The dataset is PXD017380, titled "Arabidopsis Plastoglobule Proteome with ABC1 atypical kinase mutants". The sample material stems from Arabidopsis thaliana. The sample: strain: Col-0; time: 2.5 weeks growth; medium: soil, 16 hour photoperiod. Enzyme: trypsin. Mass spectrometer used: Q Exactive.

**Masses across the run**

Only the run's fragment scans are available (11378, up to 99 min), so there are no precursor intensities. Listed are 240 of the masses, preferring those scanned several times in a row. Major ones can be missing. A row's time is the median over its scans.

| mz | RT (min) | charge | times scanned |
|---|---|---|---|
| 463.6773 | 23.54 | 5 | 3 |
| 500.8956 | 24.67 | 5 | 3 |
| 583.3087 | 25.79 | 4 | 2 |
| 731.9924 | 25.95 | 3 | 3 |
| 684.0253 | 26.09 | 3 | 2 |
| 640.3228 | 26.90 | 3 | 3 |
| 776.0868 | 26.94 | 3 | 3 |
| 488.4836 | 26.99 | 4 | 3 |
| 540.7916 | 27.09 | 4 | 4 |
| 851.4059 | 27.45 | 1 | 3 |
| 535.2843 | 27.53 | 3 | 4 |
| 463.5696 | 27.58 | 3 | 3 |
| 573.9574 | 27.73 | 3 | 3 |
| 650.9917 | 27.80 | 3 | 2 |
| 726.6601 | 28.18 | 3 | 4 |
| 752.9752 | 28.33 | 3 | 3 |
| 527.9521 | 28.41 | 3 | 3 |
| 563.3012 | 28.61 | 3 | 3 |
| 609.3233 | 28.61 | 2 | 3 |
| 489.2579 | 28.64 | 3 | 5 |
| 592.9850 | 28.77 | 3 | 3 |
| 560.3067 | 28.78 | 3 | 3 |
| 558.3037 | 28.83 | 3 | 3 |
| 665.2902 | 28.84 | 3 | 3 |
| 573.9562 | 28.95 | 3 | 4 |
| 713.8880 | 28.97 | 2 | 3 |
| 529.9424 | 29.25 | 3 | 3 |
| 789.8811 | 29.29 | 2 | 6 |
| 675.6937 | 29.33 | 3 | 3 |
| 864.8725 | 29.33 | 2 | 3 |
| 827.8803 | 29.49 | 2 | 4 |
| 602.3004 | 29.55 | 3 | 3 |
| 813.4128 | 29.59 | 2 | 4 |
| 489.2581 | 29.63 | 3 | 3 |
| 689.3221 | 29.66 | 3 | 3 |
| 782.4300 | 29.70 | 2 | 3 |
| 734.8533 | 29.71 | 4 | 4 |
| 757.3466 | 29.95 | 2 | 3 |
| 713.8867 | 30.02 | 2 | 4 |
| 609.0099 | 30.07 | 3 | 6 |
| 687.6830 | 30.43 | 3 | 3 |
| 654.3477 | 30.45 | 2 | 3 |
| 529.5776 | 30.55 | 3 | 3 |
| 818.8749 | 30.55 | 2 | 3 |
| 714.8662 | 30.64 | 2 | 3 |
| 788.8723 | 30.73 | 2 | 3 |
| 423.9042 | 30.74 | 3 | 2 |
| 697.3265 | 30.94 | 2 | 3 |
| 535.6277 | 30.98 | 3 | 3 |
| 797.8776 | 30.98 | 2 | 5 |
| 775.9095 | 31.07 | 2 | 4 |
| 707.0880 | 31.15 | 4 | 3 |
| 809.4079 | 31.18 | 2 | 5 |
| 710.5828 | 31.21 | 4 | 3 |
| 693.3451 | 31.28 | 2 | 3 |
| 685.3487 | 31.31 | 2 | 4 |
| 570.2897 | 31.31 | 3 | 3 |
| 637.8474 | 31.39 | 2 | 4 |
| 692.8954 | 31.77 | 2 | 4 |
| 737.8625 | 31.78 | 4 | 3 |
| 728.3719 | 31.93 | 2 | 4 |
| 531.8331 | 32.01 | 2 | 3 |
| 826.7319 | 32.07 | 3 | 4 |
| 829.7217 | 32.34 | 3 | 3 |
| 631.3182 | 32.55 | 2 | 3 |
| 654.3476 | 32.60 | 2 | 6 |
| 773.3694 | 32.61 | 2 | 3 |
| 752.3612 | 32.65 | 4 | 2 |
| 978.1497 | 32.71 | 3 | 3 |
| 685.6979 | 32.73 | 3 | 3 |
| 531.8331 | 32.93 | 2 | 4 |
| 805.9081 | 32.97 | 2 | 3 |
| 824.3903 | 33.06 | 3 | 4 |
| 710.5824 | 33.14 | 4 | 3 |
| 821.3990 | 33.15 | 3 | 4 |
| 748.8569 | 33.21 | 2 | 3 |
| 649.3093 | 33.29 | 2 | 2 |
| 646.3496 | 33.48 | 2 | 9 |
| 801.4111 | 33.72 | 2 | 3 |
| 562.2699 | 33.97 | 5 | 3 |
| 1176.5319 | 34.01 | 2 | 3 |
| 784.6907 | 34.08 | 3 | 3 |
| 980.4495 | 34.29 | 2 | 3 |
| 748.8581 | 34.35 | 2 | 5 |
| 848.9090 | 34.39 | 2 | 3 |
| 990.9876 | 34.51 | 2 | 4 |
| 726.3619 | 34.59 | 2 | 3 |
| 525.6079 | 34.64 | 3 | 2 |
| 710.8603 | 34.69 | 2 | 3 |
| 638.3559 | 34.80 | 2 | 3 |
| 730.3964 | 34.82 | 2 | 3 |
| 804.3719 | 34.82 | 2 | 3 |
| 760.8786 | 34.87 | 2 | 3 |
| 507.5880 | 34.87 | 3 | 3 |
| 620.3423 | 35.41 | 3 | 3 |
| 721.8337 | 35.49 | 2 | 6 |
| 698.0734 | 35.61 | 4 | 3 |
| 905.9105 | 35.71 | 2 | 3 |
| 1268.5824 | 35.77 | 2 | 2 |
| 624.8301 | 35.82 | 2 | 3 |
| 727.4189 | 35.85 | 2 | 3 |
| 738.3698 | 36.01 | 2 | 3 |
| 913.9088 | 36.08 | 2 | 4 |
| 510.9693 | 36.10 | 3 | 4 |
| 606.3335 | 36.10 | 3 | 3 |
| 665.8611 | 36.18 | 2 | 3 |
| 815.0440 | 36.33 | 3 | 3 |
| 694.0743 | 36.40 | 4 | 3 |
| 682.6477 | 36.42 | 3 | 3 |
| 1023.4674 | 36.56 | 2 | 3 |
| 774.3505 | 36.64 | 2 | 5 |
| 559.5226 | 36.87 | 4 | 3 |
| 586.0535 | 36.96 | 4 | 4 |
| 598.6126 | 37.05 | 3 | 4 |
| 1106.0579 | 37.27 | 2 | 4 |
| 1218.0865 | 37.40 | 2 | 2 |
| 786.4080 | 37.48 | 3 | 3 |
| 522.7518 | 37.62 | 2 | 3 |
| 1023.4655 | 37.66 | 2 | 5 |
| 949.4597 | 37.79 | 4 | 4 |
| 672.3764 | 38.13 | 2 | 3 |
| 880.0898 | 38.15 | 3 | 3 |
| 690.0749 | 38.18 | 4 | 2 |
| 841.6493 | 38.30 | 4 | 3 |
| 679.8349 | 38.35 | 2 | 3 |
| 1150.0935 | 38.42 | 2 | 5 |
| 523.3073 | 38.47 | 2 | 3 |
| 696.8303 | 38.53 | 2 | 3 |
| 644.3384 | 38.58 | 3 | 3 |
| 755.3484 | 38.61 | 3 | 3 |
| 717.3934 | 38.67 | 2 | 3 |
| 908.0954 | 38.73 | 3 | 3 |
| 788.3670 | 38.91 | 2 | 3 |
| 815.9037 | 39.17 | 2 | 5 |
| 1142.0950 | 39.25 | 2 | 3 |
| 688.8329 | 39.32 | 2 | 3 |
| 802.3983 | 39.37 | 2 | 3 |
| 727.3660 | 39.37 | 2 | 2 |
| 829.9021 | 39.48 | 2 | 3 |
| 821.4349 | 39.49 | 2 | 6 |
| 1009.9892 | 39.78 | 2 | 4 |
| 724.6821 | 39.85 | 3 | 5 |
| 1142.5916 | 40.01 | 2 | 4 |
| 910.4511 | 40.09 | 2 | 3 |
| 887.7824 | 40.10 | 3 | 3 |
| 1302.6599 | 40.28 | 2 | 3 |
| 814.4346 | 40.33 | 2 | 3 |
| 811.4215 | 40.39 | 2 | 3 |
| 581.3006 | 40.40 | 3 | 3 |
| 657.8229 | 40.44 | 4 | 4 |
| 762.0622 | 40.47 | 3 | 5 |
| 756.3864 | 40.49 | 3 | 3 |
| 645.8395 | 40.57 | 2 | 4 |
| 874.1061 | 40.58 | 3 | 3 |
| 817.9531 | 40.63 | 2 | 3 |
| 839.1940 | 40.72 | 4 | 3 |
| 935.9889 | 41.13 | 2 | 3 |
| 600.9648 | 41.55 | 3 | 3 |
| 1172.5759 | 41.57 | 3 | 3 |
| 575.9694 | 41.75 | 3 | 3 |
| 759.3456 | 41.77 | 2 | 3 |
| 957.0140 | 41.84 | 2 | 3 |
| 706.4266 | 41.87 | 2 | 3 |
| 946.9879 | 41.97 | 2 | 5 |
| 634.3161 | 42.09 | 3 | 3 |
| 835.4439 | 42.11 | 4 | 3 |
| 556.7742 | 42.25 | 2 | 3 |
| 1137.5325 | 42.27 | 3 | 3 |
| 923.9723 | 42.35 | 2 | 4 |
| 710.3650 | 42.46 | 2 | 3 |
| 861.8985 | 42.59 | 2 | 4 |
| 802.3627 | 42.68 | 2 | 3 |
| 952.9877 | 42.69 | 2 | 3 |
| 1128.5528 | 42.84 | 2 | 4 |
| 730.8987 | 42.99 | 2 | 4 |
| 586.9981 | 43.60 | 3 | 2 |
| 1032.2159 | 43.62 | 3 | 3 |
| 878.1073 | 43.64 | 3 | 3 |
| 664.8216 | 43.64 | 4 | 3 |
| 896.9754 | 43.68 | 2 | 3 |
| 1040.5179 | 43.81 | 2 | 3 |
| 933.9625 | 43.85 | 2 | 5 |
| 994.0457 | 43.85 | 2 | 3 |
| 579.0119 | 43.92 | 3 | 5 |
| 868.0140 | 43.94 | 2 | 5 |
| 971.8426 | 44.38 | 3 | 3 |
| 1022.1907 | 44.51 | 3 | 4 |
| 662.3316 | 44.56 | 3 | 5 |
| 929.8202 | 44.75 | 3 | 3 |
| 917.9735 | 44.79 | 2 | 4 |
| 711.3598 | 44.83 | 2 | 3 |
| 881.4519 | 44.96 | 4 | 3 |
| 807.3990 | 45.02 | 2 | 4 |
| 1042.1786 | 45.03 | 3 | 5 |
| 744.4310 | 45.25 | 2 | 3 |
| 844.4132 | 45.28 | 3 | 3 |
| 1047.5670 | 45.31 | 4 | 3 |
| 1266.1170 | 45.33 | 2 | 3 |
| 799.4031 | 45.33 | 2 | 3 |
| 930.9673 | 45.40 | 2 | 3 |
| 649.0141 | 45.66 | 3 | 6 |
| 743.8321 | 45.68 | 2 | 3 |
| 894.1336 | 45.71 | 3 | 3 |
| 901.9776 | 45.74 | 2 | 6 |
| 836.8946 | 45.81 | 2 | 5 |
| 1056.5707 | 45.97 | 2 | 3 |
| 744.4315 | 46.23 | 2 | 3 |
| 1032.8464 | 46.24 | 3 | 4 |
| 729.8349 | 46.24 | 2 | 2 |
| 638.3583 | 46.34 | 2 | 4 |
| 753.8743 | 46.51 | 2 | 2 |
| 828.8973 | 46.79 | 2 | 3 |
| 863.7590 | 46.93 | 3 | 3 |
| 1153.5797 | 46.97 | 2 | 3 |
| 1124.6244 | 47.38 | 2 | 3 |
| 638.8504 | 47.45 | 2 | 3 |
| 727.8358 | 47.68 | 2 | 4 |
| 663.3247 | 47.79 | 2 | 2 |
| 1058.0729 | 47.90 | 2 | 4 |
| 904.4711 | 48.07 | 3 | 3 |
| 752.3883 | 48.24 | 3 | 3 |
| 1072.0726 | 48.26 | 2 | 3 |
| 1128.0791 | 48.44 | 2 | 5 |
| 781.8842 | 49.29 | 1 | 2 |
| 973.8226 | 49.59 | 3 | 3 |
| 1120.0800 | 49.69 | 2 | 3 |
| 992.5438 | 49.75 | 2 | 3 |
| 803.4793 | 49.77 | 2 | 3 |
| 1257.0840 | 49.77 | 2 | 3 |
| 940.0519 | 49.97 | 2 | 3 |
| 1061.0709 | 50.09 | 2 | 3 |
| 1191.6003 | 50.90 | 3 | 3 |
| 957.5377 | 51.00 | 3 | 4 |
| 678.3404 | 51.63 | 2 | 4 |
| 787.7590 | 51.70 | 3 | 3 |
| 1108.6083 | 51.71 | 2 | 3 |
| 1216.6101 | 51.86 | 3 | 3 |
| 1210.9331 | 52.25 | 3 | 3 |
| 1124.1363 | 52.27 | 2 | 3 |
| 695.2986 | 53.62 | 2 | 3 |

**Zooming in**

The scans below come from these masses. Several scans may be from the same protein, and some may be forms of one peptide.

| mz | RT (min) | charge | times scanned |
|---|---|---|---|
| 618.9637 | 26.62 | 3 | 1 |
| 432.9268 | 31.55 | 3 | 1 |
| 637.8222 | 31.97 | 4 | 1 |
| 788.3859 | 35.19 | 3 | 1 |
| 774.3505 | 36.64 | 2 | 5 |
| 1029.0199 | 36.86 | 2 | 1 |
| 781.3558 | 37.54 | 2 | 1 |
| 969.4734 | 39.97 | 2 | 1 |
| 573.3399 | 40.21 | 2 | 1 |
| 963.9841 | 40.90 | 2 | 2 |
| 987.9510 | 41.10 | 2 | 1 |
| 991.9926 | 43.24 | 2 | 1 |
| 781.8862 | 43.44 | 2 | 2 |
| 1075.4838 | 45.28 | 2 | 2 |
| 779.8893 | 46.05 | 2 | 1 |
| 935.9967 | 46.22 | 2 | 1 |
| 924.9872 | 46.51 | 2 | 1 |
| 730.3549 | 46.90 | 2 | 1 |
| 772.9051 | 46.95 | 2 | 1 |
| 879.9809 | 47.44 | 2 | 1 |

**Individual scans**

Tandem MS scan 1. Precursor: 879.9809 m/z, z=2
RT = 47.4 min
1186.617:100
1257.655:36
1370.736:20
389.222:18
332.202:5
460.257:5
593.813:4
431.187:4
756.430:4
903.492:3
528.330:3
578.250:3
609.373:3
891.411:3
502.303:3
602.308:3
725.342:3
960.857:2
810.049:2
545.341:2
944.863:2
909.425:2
Best match: FLQLAPGEFFFTTLK
Match confidence: 90%
Other contenders: nothing close
Protein: Sec-independent protein translocase protein TATC, chloroplastic (TATC, Q9SJV5)
Peak annotations: 756.430 y(6); 903.492 y(7); 1186.617 y(10); 593.813 y(10)^2; 1257.655 y(11); 1370.736 y(12); 389.222 b(3); 502.303 b(4)

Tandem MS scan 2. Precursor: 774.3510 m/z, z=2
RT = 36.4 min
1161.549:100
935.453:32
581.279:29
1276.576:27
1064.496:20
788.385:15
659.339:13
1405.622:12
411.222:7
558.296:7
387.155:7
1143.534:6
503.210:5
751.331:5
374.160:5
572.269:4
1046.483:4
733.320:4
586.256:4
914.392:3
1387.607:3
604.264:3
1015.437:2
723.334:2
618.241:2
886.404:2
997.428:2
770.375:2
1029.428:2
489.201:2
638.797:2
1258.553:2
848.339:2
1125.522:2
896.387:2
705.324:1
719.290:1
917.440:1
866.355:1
Best match: AAEDPEFETFYTK
Match confidence: 99%
Other contenders: nothing close
Protein: Photosystem II D2 protein (psbD, P56761)
Peak annotations: 411.222 y(3); 558.296 y(4); 659.339 y(5); 788.385 y(6); 935.453 y(7); 1064.496 y(8); 1161.549 y(9); 581.279 y(9)^2; 1276.576 y(10); 638.797 y(10)^2; 1405.622 y(11); 387.155 b(4); 770.375 y(6)-H2O; 917.440 y(7)-H2O; 1046.483 y(8)-H2O; 1143.534 y(9)-H2O; 572.269 y(9)-H2O^2; 1258.553 y(10)-H2O; 1387.607 y(11)-H2O; 489.201 DPEF internal; 604.264 PEFET internal; 751.331 PEFETF internal

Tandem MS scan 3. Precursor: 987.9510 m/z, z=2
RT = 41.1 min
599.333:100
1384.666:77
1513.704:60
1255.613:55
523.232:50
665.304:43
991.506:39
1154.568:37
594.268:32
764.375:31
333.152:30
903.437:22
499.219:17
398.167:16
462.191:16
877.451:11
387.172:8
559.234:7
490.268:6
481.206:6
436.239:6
Best match: FGQEEETYNIVAAHGYF
Match confidence: 99%
Other contenders: nothing close
Protein: Photosystem II protein D1 (psbA, P83755)
Peak annotations: 523.232 y(4); 594.268 y(5); 665.304 y(6); 764.375 y(7); 877.451 y(8); 991.506 y(9); 1154.568 y(10); 1255.613 y(11); 1384.666 y(12); 1513.704 y(13); 333.152 b(3); 490.268 YNIV internal

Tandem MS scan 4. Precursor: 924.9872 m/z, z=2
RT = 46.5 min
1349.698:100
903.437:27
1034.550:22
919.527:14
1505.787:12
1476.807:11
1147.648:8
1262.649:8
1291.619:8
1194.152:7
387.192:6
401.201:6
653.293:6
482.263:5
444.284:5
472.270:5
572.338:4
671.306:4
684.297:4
Best match: LTEGVSDLDSFLQSLPK
Match confidence: 99%
Other contenders: nothing close
Protein: Putative BPI/LBP family protein At1g04970 (At1g04970, Q9MAU5)
Peak annotations: 444.284 y(4); 572.338 y(5); 919.527 y(8); 1034.550 y(9); 1147.648 y(10); 1262.649 y(11); 1349.698 y(12); 1505.787 y(14); 401.201 b(4); 482.263 b(5)-H2O

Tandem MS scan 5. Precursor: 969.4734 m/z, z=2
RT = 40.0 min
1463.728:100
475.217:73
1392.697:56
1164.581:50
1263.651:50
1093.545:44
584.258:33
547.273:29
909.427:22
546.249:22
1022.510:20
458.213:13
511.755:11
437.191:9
Best match: NAHNFPLDLAAVEAPSTNG
Match confidence: 99%
Other contenders: nothing close
Protein: Photosystem II protein D1 (psbA, P83755)
Peak annotations: 475.217 y(5); 546.249 y(6); 437.191 b(4); 584.258 b(5); 909.427 b(8); 1022.510 b(9); 511.755 b(9)^2; 1093.545 b(10); 547.273 b(10)^2; 1164.581 b(11); 1263.651 b(12); 1392.697 b(13); 1463.728 b(14)

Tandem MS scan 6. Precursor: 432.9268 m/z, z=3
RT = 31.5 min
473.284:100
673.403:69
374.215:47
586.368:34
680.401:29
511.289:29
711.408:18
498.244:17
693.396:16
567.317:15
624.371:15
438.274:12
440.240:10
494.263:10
Best match: DKPVALSIVQAR
Match confidence: 90%
Other contenders: nothing close
Protein: Photosystem I P700 chlorophyll a apoprotein A2 (psaB, P56767)
Peak annotations: 374.215 y(3); 473.284 y(4); 586.368 y(5); 673.403 y(6); 511.289 b(5); 624.371 b(6); 711.408 b(7); 494.263 b(5)-NH3; 693.396 b(7)-H2O

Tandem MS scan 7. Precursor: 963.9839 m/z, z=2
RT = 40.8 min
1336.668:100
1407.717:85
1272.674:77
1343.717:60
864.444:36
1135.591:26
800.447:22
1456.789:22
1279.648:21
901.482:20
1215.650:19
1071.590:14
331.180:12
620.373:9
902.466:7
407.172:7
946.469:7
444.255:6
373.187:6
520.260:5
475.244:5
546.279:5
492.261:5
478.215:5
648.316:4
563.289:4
Best match: AFGMLAGGSGITPM(ox)FQVAR
Match confidence: 90%
Other contenders: nothing close
Protein: NADH--cytochrome b5 reductase 1 (CBR1, Q9ZNT1)
Peak annotations: 864.444 y(7); 1135.591 y(10); 1279.648 y(12); 1336.668 y(13); 1407.717 y(14); 407.172 b(4); 520.260 b(5); 648.316 b(7); 800.447 y(7)-CH4SO; 1071.590 y(10)-CH4SO; 1215.650 y(12)-CH4SO; 1272.674 y(13)-CH4SO; 1456.789 y(15)-CH4SO; 492.261 a(5)

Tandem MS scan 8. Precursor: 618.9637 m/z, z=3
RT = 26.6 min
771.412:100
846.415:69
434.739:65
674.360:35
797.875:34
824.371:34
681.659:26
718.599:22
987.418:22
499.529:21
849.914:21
Best match: YPDDRDGPAPPGNVGATR
Match confidence: 90%
Other contenders: nothing close
Protein: Universal stress protein PHOS34 (PHOS34, Q8L4N1)
Peak annotations: 674.360 y(7); 771.412 y(8); 434.739 y(9)^2; 797.875 y(16)^2; 846.415 y(17)^2; 987.418 b(9)

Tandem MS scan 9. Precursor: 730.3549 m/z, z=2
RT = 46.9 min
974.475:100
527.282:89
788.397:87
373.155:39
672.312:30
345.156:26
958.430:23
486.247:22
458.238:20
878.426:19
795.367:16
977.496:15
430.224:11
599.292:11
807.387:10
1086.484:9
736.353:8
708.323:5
Best match: (pyro)-QNFIWGGFPGPEK
Match confidence: 90%
Other contenders: nothing close
Protein: Uncharacterized methyltransferase At1g78140, chloroplastic (At1g78140, Q8LBV4)
Peak annotations: 430.224 y(4); 527.282 y(5); 788.397 y(8); 974.475 y(9); 373.155 b(3); 672.312 b(5); 345.156 a(3)
Probably mixed in: FGQEEETYNIVAAHGYFGR (3+), giving 599.292 y(5); 736.353 y(6); 807.387 y(7); 878.426 y(8); 977.496 y(9)

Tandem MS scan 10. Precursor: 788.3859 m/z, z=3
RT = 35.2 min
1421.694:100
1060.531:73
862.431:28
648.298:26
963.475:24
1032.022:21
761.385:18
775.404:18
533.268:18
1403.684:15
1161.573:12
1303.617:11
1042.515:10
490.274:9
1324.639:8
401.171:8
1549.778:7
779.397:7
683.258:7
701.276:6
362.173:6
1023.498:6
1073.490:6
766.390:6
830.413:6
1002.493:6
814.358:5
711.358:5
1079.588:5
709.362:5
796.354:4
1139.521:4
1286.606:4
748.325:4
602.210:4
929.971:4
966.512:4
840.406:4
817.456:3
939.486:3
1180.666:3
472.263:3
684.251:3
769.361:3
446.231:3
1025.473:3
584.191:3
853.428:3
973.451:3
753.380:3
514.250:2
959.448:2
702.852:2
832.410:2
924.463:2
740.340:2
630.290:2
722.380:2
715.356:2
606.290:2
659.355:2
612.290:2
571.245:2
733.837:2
Best match: DGQGEDVIKPYTPTTLDSDVGR
Match confidence: 99%
Other contenders: nothing close
Protein: NADH--cytochrome b5 reductase 1 (CBR1, Q9ZNT1)
Peak annotations: 446.231 y(4); 533.268 y(5); 648.298 y(6); 761.385 y(7); 862.431 y(8); 963.475 y(9); 1060.531 y(10); 1161.573 y(11); 1324.639 y(12); 1421.694 y(13); 711.358 y(13)^2; 1549.778 y(14); 775.404 y(14)^2; 1032.022 y(19)^2; 602.210 b(6); 701.276 b(7); 814.358 b(8); 1303.617 b(12); 959.448 b(18)^2; 630.290 y(6)-H2O; 1042.515 y(10)-H2O; 1403.684 y(13)-H2O; 766.390 y(14)-H2O^2; 929.971 y(17)-H2O^2; 1023.498 y(19)-NH3^2; 584.191 b(6)-H2O; 683.258 b(7)-H2O; 684.251 b(7)-NH3; 796.354 b(8)-H2O; 1286.606 b(12)-NH3; 362.173 PYT internal

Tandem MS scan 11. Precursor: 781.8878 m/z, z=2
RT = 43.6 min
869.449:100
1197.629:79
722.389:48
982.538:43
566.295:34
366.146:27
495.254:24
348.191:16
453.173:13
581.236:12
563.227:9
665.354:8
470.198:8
Best match: FW(diox)SQIFGVAFSNK
Match confidence: 90%
Other contenders: nothing close
Protein: Photosystem II D2 protein (psbD, P56761)
Peak annotations: 348.191 y(3); 495.254 y(4); 566.295 y(5); 665.354 y(6); 722.389 y(7); 869.449 y(8); 982.538 y(9); 1197.629 y(11); 366.146 b(2); 453.173 b(3); 581.236 b(4); 563.227 b(4)-H2O

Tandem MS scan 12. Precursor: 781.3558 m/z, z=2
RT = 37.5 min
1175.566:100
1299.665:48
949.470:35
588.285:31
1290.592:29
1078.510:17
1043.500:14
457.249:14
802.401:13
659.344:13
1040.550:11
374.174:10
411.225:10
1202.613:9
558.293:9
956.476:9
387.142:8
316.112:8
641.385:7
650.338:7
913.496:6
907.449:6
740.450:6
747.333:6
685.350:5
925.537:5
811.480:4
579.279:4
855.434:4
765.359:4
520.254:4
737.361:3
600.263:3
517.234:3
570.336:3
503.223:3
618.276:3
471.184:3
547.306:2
Against scan 2, this peptide measures about 14.01 Da heavier. Recurring here: scan 2's y(3), y(4) and y(5). Moved by the same mass, divided by the ion's charge: scan 2's y(6) to 802.401, y(7) to 949.470, y(8) to 1078.510, y(9) to 1175.566, y(9)^2 to 588.285.
Best match: AAEDPEFE(me)TFYTK
Match confidence: 90%
Other contenders: nothing close
Protein: Photosystem II D2 protein (psbD, P56761)
Peak annotations: 411.225 y(3); 558.293 y(4); 659.344 y(5); 802.401 y(6); 949.470 y(7); 1078.510 y(8); 1175.566 y(9); 588.285 y(9)^2; 1290.592 y(10); 579.279 y(9)-H2O^2; 316.112 AED internal; 374.174 PEF internal; 517.234 PEFE(me) internal; 618.276 PEFE(me)T internal

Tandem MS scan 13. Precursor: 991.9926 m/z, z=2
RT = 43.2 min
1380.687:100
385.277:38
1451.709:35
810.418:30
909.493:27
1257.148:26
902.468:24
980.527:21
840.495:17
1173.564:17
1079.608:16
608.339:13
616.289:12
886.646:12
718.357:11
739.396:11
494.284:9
Best match: ELTSTAGEDVAVAMNTFVK
Match confidence: 90%
Other contenders: nothing close
Protein: At1g63610 (F24D7.19, Q9CAC8)
Peak annotations: 608.339 y(5); 810.418 y(7); 909.493 y(8); 980.527 y(9); 1079.608 y(10); 1380.687 y(13); 1451.709 y(14); 1173.564 b(12)

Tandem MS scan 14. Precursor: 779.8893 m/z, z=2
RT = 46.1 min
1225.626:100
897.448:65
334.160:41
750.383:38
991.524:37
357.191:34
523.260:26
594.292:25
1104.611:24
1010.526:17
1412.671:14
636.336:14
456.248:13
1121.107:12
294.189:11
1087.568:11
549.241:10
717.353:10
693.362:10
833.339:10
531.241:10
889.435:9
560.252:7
Best match: FWSQIFGVAFS(fo)NK
Match confidence: 85%
Other contenders: nothing close
Protein: Photosystem II D2 protein (psbD, P56761)
Peak annotations: 523.260 y(4); 594.292 y(5); 693.362 y(6); 750.383 y(7); 897.448 y(8); 1010.526 y(9); 1225.626 y(11); 334.160 b(2); 549.241 b(4); 1412.671 b(12); 531.241 b(4)-H2O

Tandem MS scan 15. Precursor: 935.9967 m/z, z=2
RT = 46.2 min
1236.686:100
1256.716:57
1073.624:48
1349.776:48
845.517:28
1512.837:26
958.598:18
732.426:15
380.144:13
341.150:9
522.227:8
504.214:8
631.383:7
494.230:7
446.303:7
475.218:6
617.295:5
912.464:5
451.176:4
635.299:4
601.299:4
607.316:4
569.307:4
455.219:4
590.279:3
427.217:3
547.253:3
Best match: AASEYLYDILTNASVIK
Match confidence: 99%
Other contenders: nothing close
Protein: Signal recognition particle receptor subunit beta (MSF3.15, A0A1P8AY88)
Peak annotations: 446.303 y(4); 631.383 y(6); 732.426 y(7); 845.517 y(8); 958.598 y(9); 1073.624 y(10); 1236.686 y(11); 1349.776 y(12); 1512.837 y(13); 522.227 b(5); 635.299 b(6); 341.150 b(4)-H2O; 504.214 b(5)-H2O; 617.295 b(6)-H2O; 494.230 a(5); 607.316 a(6); 380.144 SEY internal

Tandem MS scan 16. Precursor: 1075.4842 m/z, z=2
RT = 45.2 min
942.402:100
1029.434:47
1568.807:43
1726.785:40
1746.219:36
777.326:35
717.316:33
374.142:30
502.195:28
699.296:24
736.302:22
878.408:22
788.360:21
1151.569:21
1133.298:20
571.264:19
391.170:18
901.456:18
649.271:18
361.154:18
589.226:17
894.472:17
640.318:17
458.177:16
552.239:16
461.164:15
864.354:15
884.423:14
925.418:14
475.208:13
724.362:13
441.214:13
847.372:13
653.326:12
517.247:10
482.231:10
Best match: AM(ox)AANLEALGYSPEM(ox)QFQF
Match confidence: 90%
Other contenders: nothing close
Protein: NADH--cytochrome b5 reductase 1 (CBR1, Q9ZNT1)
Peak annotations: 441.214 y(3); 942.402 y(7); 1029.434 y(8); 361.154 b(4); 788.360 b(8); 552.239 y(4)-NH3; 878.408 y(7)-CH4SO; 653.326 b(7)-CH4SO; 724.362 b(8)-CH4SO; 884.423 b(9)-NH3; 894.472 b(10)-CH4SO; 502.195 PEM(ox)Q internal; 777.326 PEM(ox)QFQ internal

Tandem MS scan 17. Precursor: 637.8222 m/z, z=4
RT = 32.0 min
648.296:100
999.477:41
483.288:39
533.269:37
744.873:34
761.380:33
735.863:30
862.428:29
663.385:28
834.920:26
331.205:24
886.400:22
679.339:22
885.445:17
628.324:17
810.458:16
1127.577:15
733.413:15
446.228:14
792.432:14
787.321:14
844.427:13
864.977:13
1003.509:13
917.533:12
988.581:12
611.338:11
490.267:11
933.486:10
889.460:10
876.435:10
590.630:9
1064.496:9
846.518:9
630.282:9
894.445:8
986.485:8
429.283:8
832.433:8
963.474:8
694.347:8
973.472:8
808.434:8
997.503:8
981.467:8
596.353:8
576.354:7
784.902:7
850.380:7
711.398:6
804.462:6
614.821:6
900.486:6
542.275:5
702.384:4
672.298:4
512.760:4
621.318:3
Against scan 10, this peptide measures about 185.12 Da heavier. Recurring here: that scan's y(5), y(6), y(7), y(8) and y(9). Shifted by that mass: that scan's b(6) to 787.321 (b(8) here), b(7) to 886.400 (b(9) here), b(8) to 999.477 (b(10) here).
Best match: GKDGQGEDVIKPYTPTTLDSDVGR
Match confidence: 99%
Other contenders: nothing close
Protein: NADH--cytochrome b5 reductase 1 (CBR1, Q9ZNT1)
Peak annotations: 533.269 y(5); 648.296 y(6); 761.380 y(7); 862.428 y(8); 963.474 y(9); 1003.509 y(18)^2; 672.298 b(7); 787.321 b(8); 886.400 b(9); 999.477 b(10); 1127.577 b(11); 694.347 b(13)^2; 744.873 b(14)^2; 894.445 b(17)^2; 630.282 y(6)-H2O; 981.467 b(10)-H2O; 735.863 b(14)-H2O^2; 834.920 b(16)-H2O^2; 885.445 b(17)-H2O^2; 490.267 KPYT internal
Probably mixed in: DLLEAHIPPGGR (2+), giving 596.353 y(6); 679.339 b(6); 733.413 y(7); 933.486 y(9)

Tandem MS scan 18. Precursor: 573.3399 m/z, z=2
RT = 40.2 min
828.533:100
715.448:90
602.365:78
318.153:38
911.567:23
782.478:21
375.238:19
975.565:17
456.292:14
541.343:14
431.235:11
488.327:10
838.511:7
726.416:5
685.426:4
Best match: GLM(ox)LINISLR
Match confidence: 99%
Other contenders: nothing close
Protein: hypothetical protein (AT9943_LOCUS19608, A0A7G2F8W7)
Peak annotations: 375.238 y(3); 488.327 y(4); 602.365 y(5); 715.448 y(6); 828.533 y(7); 975.565 y(8); 318.153 b(3); 431.235 b(4); 911.567 y(8)-CH4SO; 541.343 precursor-CH4SO^2

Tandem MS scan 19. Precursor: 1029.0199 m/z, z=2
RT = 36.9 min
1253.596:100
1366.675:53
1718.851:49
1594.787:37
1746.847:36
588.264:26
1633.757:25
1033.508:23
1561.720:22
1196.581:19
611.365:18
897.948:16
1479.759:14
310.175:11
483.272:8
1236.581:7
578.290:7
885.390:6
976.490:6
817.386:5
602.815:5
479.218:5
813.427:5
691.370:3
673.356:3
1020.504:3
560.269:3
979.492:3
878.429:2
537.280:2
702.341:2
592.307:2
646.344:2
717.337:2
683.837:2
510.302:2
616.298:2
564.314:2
Best match: VYSIDLIGYGYSDKPNPR
Match confidence: 99%
Other contenders: nothing close
Protein: hypothetical protein (AT9943_LOCUS19608, A0A7G2F8W7)
Peak annotations: 483.272 y(4); 611.365 y(5); 813.427 y(7); 976.490 y(8); 1033.508 y(9); 1196.581 y(10); 1253.596 y(11); 1366.675 y(12); 683.837 y(12)^2; 1479.759 y(13); 1594.787 y(14); 897.948 y(16)^2; 979.492 y(17)^2; 578.290 b(5); 691.370 b(6); 1236.581 y(11)-NH3; 560.269 b(5)-H2O; 673.356 b(6)-H2O; 1020.504 precursor-NH3^2; 479.218 YSID internal

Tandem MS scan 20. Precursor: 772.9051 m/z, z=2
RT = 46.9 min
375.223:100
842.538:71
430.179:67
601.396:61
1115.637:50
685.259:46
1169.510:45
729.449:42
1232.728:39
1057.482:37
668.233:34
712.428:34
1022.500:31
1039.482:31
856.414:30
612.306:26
Best match: (pyro)-QFNGGSELQLILDK
Match confidence: 90%
Other contenders: nothing close
Protein: Xyloglucan endotransglucosylase/hydrolase protein 4 (XTH4, Q39099)
Peak annotations: 375.223 y(3); 601.396 y(5); 729.449 y(6); 842.538 y(7); 1115.637 y(10); 430.179 b(4); 1057.482 b(10); 712.428 y(6)-NH3; 685.259 b(7)-H2O; 1039.482 b(10)-H2O

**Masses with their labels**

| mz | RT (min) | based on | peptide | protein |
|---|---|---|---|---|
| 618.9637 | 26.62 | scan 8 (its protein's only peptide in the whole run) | YPDDRDGPAPPGNVGATR | PHOS34 (rests on one peptide) |
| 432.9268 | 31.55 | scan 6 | DKPVALSIVQAR | psaB |
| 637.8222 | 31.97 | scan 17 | GKDGQGEDVIKPYTPTTLDSDVGR | CBR1 |
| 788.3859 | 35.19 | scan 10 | DGQGEDVIKPYTPTTLDSDVGR | CBR1 |
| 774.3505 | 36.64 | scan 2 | AAEDPEFETFYTK | psbD |
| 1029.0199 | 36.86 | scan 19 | VYSIDLIGYGYSDKPNPR | hypothetical protein (A0A7G2F8W7) |
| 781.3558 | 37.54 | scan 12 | AAEDPEFE(me)TFYTK | psbD |
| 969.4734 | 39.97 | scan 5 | NAHNFPLDLAAVEAPSTNG | psbA |
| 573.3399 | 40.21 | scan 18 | GLM(ox)LINISLR | hypothetical protein (A0A7G2F8W7) |
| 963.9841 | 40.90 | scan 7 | AFGMLAGGSGITPM(ox)FQVAR | CBR1 |
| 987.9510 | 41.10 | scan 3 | FGQEEETYNIVAAHGYF | psbA |
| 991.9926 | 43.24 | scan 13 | ELTSTAGEDVAVAMNTFVK | F24D7.19 |
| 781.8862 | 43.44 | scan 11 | FW(diox)SQIFGVAFSNK | psbD |
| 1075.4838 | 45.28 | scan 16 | AM(ox)AANLEALGYSPEM(ox)QFQF | CBR1 |
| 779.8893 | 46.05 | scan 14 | FWSQIFGVAFS(fo)NK | psbD |
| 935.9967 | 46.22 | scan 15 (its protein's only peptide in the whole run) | AASEYLYDILTNASVIK | MSF3.15 (rests on one peptide) |
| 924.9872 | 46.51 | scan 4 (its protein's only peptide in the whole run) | LTEGVSDLDSFLQSLPK | At1g04970 (rests on one peptide) |
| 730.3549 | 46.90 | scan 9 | (pyro)-QNFIWGGFPGPEK | At1g78140 |
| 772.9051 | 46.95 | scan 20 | (pyro)-QFNGGSELQLILDK | XTH4 |
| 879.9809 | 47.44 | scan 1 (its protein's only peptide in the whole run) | FLQLAPGEFFFTTLK | TATC (rests on one peptide) |

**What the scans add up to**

- Scans 2, 11, 12 and 14: 2 peptides of Photosystem II D2 protein (psbD, P56761). These scans cover residues 253-265 and 306-318 of its 353 residues.
- Scans 3 and 5: 2 peptides of Photosystem II protein D1 (psbA, P83755). These scans cover residues 239-255 and 335-353 of its 353 residues.
- Scans 7, 10, 16 and 17: 4 peptides of NADH--cytochrome b5 reductase 1 (CBR1, Q9ZNT1). These scans cover residues 88-111, 155-173 and 263-281 of its 281 residues.
- Scans 18 and 19: 2 peptides of hypothetical protein (AT9943_LOCUS19608, A0A7G2F8W7). These scans cover residues 574-591 and 645-654 of its 810 residues.